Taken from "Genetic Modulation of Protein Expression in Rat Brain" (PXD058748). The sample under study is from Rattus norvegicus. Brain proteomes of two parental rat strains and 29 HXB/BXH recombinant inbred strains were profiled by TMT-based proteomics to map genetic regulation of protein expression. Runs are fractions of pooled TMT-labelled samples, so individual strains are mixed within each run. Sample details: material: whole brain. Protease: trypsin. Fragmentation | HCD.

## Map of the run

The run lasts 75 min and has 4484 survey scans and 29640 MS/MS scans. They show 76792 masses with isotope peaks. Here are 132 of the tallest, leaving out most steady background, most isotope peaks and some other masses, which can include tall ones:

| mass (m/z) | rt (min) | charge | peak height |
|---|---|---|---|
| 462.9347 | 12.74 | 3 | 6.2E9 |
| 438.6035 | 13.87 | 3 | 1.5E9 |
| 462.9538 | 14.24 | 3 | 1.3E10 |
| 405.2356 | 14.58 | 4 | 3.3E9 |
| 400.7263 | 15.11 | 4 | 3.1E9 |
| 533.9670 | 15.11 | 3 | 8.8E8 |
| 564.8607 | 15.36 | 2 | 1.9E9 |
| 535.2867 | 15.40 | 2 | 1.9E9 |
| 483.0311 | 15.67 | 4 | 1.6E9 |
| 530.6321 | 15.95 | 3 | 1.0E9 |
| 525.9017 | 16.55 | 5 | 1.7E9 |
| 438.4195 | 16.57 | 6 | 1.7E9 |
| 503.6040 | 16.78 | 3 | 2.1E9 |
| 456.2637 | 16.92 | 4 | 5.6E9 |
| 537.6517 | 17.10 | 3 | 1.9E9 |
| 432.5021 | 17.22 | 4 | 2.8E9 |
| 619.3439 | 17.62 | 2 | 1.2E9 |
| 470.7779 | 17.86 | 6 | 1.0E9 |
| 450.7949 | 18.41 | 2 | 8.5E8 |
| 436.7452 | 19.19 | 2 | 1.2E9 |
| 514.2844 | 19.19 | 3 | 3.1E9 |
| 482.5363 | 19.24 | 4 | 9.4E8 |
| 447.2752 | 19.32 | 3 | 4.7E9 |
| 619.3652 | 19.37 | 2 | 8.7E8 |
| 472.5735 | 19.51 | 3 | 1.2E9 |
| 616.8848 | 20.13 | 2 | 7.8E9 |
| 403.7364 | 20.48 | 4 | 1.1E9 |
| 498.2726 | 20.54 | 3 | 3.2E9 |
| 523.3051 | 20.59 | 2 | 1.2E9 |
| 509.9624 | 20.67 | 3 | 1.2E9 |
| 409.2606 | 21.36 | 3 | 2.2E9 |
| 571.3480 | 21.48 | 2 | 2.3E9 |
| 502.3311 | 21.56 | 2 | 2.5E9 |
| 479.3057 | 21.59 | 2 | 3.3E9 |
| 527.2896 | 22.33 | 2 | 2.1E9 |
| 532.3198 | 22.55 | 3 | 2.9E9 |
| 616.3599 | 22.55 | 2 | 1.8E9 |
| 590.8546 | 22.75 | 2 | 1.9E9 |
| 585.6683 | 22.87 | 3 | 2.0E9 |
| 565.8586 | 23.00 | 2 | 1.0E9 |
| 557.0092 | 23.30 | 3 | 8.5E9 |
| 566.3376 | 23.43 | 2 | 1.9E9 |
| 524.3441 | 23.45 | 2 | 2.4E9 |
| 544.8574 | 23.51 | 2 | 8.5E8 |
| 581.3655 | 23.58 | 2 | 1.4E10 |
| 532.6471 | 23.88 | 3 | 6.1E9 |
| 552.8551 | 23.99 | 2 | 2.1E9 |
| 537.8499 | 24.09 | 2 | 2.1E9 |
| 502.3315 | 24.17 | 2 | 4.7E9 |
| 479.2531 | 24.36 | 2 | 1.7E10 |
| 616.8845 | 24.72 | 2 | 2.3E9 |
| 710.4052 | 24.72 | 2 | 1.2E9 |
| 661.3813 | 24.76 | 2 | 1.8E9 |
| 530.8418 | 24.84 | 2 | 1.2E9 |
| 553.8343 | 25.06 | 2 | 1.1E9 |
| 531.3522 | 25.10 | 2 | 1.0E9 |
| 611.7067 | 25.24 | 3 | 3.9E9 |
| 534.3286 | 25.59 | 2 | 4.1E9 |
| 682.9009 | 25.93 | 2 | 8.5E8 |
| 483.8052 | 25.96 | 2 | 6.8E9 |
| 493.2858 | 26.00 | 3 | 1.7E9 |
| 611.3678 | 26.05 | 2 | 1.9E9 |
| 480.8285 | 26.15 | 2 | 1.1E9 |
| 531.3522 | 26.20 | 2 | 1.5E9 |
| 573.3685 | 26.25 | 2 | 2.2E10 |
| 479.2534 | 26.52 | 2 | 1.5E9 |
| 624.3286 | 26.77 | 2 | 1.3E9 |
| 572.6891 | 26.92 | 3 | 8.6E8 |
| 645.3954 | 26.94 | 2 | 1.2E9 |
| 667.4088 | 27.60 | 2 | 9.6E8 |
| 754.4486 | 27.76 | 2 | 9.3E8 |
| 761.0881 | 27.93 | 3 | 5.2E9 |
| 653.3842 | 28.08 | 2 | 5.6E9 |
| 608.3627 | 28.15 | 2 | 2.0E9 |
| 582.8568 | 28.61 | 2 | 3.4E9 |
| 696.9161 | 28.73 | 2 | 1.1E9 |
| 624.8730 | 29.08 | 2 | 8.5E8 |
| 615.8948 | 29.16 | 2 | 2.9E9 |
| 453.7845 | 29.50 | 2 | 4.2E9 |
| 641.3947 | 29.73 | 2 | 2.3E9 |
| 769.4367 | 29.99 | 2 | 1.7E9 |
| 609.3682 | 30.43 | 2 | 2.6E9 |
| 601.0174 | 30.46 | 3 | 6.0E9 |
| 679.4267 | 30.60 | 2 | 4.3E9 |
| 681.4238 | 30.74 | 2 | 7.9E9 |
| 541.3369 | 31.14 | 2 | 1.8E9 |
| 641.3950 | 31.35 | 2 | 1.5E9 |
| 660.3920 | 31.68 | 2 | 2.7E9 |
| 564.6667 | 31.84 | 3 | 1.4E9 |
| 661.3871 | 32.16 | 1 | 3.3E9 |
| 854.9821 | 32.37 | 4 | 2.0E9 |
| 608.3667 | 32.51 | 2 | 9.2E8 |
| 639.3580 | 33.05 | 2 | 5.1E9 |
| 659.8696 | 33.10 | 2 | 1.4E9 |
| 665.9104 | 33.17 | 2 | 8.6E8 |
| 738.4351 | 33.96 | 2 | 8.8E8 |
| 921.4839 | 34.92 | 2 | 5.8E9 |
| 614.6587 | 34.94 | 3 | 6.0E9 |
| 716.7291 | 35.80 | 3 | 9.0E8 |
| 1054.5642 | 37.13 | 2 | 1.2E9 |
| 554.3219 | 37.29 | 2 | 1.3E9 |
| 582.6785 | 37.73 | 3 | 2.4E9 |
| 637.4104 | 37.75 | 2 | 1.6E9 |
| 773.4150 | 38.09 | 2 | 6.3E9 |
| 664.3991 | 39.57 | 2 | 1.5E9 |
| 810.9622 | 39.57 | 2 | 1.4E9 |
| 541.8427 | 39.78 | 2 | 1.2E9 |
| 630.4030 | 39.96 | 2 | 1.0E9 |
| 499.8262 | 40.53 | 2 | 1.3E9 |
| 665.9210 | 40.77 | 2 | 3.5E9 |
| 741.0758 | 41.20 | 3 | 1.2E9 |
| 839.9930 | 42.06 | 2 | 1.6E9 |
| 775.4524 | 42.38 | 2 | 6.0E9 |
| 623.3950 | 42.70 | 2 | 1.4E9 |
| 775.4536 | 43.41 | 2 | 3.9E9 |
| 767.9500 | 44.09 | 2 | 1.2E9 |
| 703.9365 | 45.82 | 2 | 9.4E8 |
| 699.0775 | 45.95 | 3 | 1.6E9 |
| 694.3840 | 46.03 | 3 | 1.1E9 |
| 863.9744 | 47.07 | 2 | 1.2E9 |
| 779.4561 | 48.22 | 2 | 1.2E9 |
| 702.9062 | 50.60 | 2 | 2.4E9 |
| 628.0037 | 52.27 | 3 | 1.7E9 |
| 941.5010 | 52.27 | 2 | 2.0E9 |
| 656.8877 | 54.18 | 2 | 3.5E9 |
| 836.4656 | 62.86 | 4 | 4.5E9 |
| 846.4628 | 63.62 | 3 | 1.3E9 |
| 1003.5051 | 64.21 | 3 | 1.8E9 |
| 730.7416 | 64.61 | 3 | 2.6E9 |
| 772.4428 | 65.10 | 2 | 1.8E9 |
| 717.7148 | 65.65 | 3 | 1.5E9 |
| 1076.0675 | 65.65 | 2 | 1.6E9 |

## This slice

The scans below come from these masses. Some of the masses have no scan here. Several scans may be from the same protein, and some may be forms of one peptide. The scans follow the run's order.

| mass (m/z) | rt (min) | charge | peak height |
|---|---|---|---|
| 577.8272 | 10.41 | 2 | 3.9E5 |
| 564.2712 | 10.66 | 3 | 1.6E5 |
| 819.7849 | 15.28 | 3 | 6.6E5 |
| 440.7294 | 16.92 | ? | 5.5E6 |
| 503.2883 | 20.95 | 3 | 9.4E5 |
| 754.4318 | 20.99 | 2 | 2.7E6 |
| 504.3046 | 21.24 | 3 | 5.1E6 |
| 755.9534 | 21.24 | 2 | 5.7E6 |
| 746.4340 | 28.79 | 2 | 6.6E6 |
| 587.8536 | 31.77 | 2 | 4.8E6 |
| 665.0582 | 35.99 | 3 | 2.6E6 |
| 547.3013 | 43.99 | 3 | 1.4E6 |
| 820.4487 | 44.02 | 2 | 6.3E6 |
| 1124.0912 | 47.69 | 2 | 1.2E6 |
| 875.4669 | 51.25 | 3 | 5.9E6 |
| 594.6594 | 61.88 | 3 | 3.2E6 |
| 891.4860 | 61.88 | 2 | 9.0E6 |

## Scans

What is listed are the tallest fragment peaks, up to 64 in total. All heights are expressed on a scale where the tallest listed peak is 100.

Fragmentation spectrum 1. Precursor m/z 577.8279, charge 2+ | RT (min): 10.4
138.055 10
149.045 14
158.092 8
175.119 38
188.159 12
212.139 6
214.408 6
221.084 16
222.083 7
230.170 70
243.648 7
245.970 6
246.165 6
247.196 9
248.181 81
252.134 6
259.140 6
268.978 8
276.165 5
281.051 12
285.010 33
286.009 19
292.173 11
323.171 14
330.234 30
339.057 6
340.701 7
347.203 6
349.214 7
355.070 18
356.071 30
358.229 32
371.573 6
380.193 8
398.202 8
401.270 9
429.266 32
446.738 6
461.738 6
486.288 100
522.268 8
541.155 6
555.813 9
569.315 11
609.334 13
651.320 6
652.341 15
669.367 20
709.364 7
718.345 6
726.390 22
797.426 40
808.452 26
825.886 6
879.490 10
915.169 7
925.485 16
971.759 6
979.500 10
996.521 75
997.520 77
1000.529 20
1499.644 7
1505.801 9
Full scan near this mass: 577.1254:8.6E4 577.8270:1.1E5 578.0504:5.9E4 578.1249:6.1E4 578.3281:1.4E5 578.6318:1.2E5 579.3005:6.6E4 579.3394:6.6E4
Proposed peptide: (tmt)-QAGPPQATR - high
Source protein: Synapsin-1 (Syn1, P09951)
Annotation: 158.092: y1-NH3, 175.119: y1, 230.170: intact tag, 252.134: int(GPP), 259.140: y2-NH3, 276.165: y2, 323.171: int(PPQ), 330.234: a1, 347.203: y3, 358.229: b1, 380.193: int(GPPQ), 398.202: int(PQAT), 401.270: a2, 429.266: b2, 486.288: b3, 569.315: p-NH3++, 652.341: y6-NH3, 669.367: y6, 709.364: y7-NH3, 726.390: y7, 797.426: y8, 808.452: b6, 879.490: b7

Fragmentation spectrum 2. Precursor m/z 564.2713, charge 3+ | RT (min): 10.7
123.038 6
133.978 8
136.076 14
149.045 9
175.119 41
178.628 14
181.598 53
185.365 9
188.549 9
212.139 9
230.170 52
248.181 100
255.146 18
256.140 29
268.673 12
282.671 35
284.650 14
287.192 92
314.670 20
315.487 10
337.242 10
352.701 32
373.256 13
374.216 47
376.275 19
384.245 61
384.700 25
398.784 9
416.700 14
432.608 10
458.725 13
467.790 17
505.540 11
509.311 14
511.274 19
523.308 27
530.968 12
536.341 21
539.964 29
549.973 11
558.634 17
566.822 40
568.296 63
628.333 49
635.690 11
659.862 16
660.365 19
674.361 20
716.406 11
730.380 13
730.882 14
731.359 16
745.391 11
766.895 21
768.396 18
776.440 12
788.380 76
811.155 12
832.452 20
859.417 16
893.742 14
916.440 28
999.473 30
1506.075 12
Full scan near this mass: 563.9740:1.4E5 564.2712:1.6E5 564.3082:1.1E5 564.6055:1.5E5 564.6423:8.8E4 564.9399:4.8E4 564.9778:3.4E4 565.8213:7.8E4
Proposed peptide: (tmt)-GPPM(ox)M(ox)GAGYGHGAAR - high
Source protein: XK-related protein 6 (Xkr6, Q5GH57)
Annotation: 136.076: imm Y, 175.119: y1, 230.170: intact tag, 256.140: y5++, 284.650: y6++, 287.192: b1, 374.216: y4, 384.245: b2, 458.725: y10++, 511.274: y5, 568.296: y6, 628.333: b4, 731.359: y7, 768.396: b6-CH4SO, 788.380: y8, 859.417: y9, 916.440: y10, 999.473: y11-CH4SO

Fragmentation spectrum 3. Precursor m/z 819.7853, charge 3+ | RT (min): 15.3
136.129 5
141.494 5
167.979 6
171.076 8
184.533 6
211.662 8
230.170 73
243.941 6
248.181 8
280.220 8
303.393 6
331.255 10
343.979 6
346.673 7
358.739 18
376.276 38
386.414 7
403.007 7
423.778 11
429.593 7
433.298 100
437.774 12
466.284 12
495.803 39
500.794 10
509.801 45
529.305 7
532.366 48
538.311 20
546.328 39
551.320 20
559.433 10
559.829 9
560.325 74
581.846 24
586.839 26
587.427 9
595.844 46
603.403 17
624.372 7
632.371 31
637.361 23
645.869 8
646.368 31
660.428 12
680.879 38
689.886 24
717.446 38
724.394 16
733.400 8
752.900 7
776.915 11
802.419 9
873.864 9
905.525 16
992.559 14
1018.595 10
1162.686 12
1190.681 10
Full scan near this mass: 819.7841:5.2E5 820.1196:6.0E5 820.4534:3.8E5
Proposed peptide: (tmt)-K(tmt)EGTGSTATSSSSTGGAVGK(tmt) - high
Source protein: Eukaryotic translation initiation factor 3 subunit H (Eif3h, Q6P9U8)
Annotation: 230.170: intact tag, 358.739: b2++, 376.276: y1, 433.298: y2, 437.774: b4++, 466.284: b5++, 500.794: b6-H2O++, 509.801: b6++, 532.366: y3, 551.320: b7-H2O++, 559.433: a1, 560.325: b7++, 586.839: b8-H2O++, 587.427: b1, 595.844: b8++, 603.403: y4, 637.361: b9-H2O++, 646.368: b9++, 660.428: y5, 680.879: b10-H2O++, 689.886: b10++, 717.446: y6, 724.394: b11-H2O++, 733.400: b11++, 776.915: b12++, 905.525: y8, 992.559: y9, 1018.595: b6, 1162.686: a8, 1190.681: b8

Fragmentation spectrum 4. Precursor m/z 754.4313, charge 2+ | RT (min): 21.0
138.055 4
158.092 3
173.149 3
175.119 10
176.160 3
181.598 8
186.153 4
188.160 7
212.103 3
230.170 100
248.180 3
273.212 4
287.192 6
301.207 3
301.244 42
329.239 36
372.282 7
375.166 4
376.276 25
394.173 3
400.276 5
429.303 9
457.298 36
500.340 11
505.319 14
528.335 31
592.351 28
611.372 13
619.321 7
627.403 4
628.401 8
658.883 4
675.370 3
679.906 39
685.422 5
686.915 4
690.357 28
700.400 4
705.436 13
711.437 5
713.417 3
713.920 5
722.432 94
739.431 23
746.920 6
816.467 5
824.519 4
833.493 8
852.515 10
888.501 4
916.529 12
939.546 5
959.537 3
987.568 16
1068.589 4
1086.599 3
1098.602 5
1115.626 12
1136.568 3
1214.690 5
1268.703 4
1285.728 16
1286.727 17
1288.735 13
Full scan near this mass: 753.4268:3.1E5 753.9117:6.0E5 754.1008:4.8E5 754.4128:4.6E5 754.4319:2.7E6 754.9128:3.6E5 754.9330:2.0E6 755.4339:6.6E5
Proposed peptide: (tmt)-VQAM(ox)QISEK(tmt) - high
Source protein: Protein CDV3 homolog (Cdv3, Q5XIM5)
Annotation: 230.170: intact tag, 301.244: a1, 329.239: b1, 376.276: y1, 429.303: a2, 457.298: b2, 500.340: a3, 505.319: y2, 528.335: b3, 592.351: y3, 611.372: b4-CH4SO, 675.370: b4, 705.436: y4, 722.432: p-CH4SO++, 739.431: b5-CH4SO, 816.467: y5-NH3, 833.493: y5, 852.515: b6-CH4SO, 916.529: y6-CH4SO, 939.546: b7-CH4SO, 987.568: y7-CH4SO, 1068.589: b8-CH4SO, 1115.626: y8-CH4SO

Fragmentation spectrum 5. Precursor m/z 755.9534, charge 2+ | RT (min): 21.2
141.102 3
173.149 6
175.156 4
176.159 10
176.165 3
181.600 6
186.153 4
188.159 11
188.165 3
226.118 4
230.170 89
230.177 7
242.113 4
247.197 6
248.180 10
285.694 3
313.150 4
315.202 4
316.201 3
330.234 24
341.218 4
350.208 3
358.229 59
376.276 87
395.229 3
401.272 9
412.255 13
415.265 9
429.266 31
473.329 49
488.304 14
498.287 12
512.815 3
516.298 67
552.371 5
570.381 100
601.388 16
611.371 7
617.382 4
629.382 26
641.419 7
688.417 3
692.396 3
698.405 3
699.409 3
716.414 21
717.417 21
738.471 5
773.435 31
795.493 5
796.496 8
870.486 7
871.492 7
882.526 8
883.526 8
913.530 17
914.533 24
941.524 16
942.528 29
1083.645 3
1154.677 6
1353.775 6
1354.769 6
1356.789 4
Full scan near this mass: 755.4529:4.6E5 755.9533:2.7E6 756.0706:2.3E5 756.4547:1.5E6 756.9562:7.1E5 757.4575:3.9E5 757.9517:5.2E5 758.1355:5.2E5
Proposed peptide: (tmt)-QASISGPAPPK(tmt) - high
Source protein: Synapsin-1 (Syn1, P09951)
Annotation: 226.118: int(GPA), 230.170: intact tag, 242.113: int(SGP), 313.150: int(SGPA), 330.234: a1, 358.229: b1, 376.276: y1, 401.272: a2, 429.266: b2, 473.329: y2, 488.304: a3, 498.287: b3-H2O, 516.298: b3, 552.371: y3-H2O, 570.381: y3, 601.388: a4, 611.371: b4-H2O, 629.382: b4, 641.419: y4, 688.417: a5, 698.405: b5-H2O, 716.414: b5, 738.471: y5, 773.435: b6, 795.493: y6, 870.486: b7, 871.492: b7 M+1, 882.526: y7, 883.526: y7 M+1, 913.530: a8, 941.524: b8

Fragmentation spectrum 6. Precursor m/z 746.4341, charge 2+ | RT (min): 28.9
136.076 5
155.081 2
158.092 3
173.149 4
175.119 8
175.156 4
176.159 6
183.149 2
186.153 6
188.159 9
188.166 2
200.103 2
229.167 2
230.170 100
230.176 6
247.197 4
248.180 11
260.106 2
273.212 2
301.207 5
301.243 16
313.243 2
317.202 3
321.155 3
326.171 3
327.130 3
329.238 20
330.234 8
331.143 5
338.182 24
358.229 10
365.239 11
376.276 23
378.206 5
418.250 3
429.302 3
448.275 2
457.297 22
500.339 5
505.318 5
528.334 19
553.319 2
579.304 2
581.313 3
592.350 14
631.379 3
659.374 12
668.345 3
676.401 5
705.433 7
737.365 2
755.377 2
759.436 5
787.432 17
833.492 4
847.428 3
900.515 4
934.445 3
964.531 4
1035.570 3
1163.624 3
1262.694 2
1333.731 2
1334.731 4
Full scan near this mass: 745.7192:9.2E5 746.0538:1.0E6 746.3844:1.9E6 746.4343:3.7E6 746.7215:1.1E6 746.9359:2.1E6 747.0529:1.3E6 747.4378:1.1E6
Compared with scan 4, this peptide measures about 15.99 Da lighter. Recurring here: scan 4's b1, b2, b3, y1, y2, y3, y4 and y5. Shifted by that mass: that scan's b4 to 659.374.
Proposed peptide: (tmt)-VQAMQISEK(tmt) - high
Source protein: Protein CDV3 homolog (Cdv3, Q5XIM5)
Annotation: 230.170: intact tag, 301.243: a1, 329.238: b1, 331.143: int(QAM), 376.276: y1, 429.302: a2, 457.297: b2, 500.339: a3, 505.318: y2, 528.334: b3, 592.350: y3, 631.379: a4, 659.374: b4, 705.433: y4, 759.436: a5, 787.432: b5, 833.492: y5, 900.515: b6, 964.531: y6, 1035.570: y7, 1163.624: y8

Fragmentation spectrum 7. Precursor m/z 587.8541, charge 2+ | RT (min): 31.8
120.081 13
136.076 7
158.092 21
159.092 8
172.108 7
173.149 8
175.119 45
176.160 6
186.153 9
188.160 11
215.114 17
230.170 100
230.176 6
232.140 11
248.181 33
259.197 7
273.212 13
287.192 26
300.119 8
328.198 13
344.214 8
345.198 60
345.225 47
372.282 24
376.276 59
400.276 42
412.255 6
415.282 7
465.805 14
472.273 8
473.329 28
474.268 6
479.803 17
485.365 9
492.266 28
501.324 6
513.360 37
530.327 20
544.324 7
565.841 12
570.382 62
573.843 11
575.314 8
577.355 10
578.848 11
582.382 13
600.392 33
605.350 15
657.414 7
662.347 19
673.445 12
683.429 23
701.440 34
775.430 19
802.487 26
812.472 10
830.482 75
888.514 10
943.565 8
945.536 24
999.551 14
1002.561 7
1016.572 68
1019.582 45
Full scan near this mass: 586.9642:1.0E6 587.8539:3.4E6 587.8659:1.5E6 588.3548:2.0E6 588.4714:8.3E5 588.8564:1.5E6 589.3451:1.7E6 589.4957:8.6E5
Proposed peptide: (tmt)-GLLSTEIGR - high
Source protein: Bicaudal D homolog 2 (Drosophila) (Bicd2, Q496Z1)
Annotation: 158.092: y1-NH3, 175.119: y1, 215.114: y2-NH3, 230.170: intact tag, 232.140: y2, 259.197: a1, 287.192: b1, 328.198: y3-NH3, 345.225: y3, 372.282: a2, 400.276: b2, 474.268: y4, 485.365: a3, 513.360: b3, 575.314: y5, 578.848: p-H2O++, 582.382: b4-H2O, 600.392: b4, 662.347: y6, 673.445: a5, 683.429: b5-H2O, 701.440: b5, 775.430: y7, 802.487: a6, 812.472: b6-H2O, 830.482: b6, 888.514: y8, 943.565: b7

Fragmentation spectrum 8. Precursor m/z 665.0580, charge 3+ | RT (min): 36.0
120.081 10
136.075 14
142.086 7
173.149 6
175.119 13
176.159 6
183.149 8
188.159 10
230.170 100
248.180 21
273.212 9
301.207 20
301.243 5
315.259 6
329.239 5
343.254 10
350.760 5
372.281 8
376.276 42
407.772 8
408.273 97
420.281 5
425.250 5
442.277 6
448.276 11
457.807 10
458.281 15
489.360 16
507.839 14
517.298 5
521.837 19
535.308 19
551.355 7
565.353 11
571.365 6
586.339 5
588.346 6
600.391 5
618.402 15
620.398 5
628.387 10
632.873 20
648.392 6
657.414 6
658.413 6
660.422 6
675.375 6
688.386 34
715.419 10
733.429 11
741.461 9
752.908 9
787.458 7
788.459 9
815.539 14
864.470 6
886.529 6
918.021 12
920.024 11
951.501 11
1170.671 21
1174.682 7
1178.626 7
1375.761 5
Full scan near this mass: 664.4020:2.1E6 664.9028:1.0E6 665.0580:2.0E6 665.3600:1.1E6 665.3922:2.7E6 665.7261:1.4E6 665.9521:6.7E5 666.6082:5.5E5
Proposed peptide: (tmt)-LK(tmt)DVQSMDELK(tmt) - high
Source protein: SPT6 homolog, histone chaperone and transcription elongation factor (Supt6h, F1LR36)
Annotation: 230.170: intact tag, 315.259: a1, 343.254: b1, 350.760: b2++, 376.276: y1, 408.273: b3++, 457.807: b4++, 489.360: y2, 521.837: b5++, 565.353: b6++, 600.391: y3-H2O, 618.402: y3, 688.386: b8++, 715.419: y4-H2O, 733.429: y4, 752.908: b9++, 815.539: b3, 864.470: y5, 951.501: y6, 1178.626: y8, 1375.761: b8

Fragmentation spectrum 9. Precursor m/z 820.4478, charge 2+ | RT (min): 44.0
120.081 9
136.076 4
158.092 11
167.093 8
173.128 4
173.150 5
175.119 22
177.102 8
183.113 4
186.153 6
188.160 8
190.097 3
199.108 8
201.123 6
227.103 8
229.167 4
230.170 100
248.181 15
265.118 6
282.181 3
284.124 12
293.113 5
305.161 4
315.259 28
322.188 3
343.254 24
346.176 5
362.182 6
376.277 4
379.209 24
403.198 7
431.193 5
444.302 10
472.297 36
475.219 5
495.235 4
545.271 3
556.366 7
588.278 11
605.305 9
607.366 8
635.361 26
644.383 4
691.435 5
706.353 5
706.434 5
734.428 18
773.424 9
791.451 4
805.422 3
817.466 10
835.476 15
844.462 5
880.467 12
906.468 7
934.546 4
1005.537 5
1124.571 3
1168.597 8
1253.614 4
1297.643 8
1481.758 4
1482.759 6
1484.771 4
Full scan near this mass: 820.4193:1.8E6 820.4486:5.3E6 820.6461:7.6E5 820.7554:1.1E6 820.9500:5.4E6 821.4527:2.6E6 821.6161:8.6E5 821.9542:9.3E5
Proposed peptide: (tmt)-IEYVTVTPEGFR - high
Source protein: SPT6 homolog, histone chaperone and transcription elongation factor (Supt6h, F1LR36)
Annotation: 120.081: imm F, 136.076: imm Y, 158.092: y1-NH3, 173.128: int(VT-CO), 175.119: y1, 183.113: int(VT-H2O), 199.108: int(TP), 201.123: int(VT), 227.103: int(PE), 230.170: intact tag, 265.118: int(EY-CO), 284.124: int(PEG), 293.113: int(EY), 305.161: y2-NH3, 315.259: a1, 322.188: y2, 343.254: b1, 362.182: y3-NH3, 379.209: y3, 431.193: int(PEGF), 444.302: a2, 472.297: b2, 588.278: y5-NH3, 605.305: y5, 607.366: a3, 635.361: b3, 706.353: y6, 706.434: a4, 734.428: b4, 805.422: y7, 817.466: b5-H2O, 835.476: b5, 906.468: y8, 934.546: b6, 1005.537: y9, 1168.597: y10, 1297.643: y11

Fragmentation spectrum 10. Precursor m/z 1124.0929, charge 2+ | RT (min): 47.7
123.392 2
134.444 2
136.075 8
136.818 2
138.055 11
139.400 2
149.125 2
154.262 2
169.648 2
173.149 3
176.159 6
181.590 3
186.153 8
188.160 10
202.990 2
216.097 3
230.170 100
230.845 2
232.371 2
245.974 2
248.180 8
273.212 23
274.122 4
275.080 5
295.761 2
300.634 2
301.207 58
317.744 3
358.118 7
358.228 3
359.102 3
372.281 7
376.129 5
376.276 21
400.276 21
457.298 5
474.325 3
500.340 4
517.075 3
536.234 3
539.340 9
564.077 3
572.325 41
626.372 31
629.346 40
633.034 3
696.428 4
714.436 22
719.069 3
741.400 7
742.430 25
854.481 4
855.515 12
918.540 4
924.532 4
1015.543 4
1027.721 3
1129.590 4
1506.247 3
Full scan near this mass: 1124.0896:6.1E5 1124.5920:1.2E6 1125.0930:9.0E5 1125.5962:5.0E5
Proposed peptide: (tmt)-AVGDGILC(cam)NTYIDSYK(tmt) - high
Source protein: Programmed cell death protein 4 (Pdcd4, Q9JID1)
Annotation: 136.075: imm Y, 216.097: int(NT), 230.170: intact tag, 273.212: a1, 274.122: int(LC(cam)), 275.080: int(C(cam)N), 301.207: b1, 358.118: int(C(cam)NT-H2O), 372.281: a2, 376.129: int(C(cam)NT), 376.276: y1, 400.276: b2, 457.298: b3, 539.340: y2, 572.325: b4, 626.372: y3, 629.346: b5, 714.436: a6, 741.400: y4, 742.430: b6, 854.481: y5, 855.515: b7, 1015.543: b8, 1129.590: b9

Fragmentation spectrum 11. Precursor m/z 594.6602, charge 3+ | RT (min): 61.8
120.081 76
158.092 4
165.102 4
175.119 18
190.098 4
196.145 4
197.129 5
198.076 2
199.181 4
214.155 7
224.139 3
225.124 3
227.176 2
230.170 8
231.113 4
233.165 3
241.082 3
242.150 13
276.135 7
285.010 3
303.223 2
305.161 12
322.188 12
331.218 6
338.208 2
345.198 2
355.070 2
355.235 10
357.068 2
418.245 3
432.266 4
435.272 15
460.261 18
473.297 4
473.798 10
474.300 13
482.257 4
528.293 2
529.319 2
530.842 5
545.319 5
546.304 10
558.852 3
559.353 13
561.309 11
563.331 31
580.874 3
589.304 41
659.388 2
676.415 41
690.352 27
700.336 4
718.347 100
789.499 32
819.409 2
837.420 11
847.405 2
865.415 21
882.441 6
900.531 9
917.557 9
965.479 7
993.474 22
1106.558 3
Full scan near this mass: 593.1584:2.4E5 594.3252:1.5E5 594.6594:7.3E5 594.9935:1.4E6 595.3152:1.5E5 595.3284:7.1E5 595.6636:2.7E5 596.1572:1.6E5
Proposed peptide: (tmt)-TEEEFQLLQIFR - high
Source protein: NLR family member X1 (Nlrx1, Q5FVQ8)
Annotation: 120.081: imm F, 158.092: y1-NH3, 175.119: y1, 199.181: int(LL-CO), 214.155: int(QL-CO), 227.176: int(LL), 230.170: intact tag, 242.150: int(QL), 276.135: int(FQ), 303.223: a1, 305.161: y2-NH3, 322.188: y2, 331.218: b1, 355.235: int(QLL), 418.245: y3-NH3, 432.266: a2, 435.272: y3, 460.261: b2, 545.319: y4-H2O, 546.304: y4-NH3, 561.309: a3, 563.331: y4, 589.304: b3, 659.388: y5-NH3, 676.415: y5, 690.352: a4, 700.336: b4-H2O, 718.347: b4, 789.499: y6, 837.420: a5, 847.405: b5-H2O, 865.415: b5, 900.531: y7-NH3, 917.557: y7, 965.479: a6, 993.474: b6, 1106.558: b7

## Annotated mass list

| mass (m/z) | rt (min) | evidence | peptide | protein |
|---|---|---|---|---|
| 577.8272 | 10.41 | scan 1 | (tmt)-QAGPPQATR | Syn1 |
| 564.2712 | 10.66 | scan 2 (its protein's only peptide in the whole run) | (tmt)-GPPM(ox)M(ox)GAGYGHGAAR | Xkr6 (rests on one peptide) |
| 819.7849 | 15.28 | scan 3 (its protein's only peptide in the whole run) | (tmt)-K(tmt)EGTGSTATSSSSTGGAVGK(tmt) | Eif3h (rests on one peptide) |
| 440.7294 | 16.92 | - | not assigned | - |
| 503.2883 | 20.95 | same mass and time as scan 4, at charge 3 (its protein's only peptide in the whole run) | (tmt)-VQAM(ox)QISEK(tmt) | Cdv3 (rests on one peptide) |
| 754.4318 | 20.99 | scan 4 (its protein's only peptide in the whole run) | (tmt)-VQAM(ox)QISEK(tmt) | Cdv3 (rests on one peptide) |
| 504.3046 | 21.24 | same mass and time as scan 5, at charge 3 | (tmt)-QASISGPAPPK(tmt) | Syn1 |
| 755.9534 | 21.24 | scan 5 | (tmt)-QASISGPAPPK(tmt) | Syn1 |
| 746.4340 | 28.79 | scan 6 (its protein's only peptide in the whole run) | (tmt)-VQAMQISEK(tmt) | Cdv3 (rests on one peptide) |
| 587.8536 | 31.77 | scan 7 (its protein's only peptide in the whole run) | (tmt)-GLLSTEIGR | Bicd2 (rests on one peptide) |
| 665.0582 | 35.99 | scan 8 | (tmt)-LK(tmt)DVQSMDELK(tmt) | Supt6h |
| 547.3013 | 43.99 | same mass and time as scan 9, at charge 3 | (tmt)-IEYVTVTPEGFR | Supt6h |
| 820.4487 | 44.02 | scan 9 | (tmt)-IEYVTVTPEGFR | Supt6h |
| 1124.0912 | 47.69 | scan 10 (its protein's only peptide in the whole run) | (tmt)-AVGDGILC(cam)NTYIDSYK(tmt) | Pdcd4 (rests on one peptide) |
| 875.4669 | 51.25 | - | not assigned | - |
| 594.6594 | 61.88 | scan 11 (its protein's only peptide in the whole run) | (tmt)-TEEEFQLLQIFR | Nlrx1 (rests on one peptide) |
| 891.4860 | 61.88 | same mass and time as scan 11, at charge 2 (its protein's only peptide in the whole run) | (tmt)-TEEEFQLLQIFR | Nlrx1 (rests on one peptide) |

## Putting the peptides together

- Scans 1 and 5: 2 peptides of Synapsin-1 (Syn1, P09951). These scans cover residues 555-574 of its 704 residues.
- Scans 8 and 9: 2 peptides of SPT6 homolog, histone chaperone and transcription elongation factor (Supt6h, F1LR36). These scans cover residues 451-461 and 1484-1495 of its 1726 residues.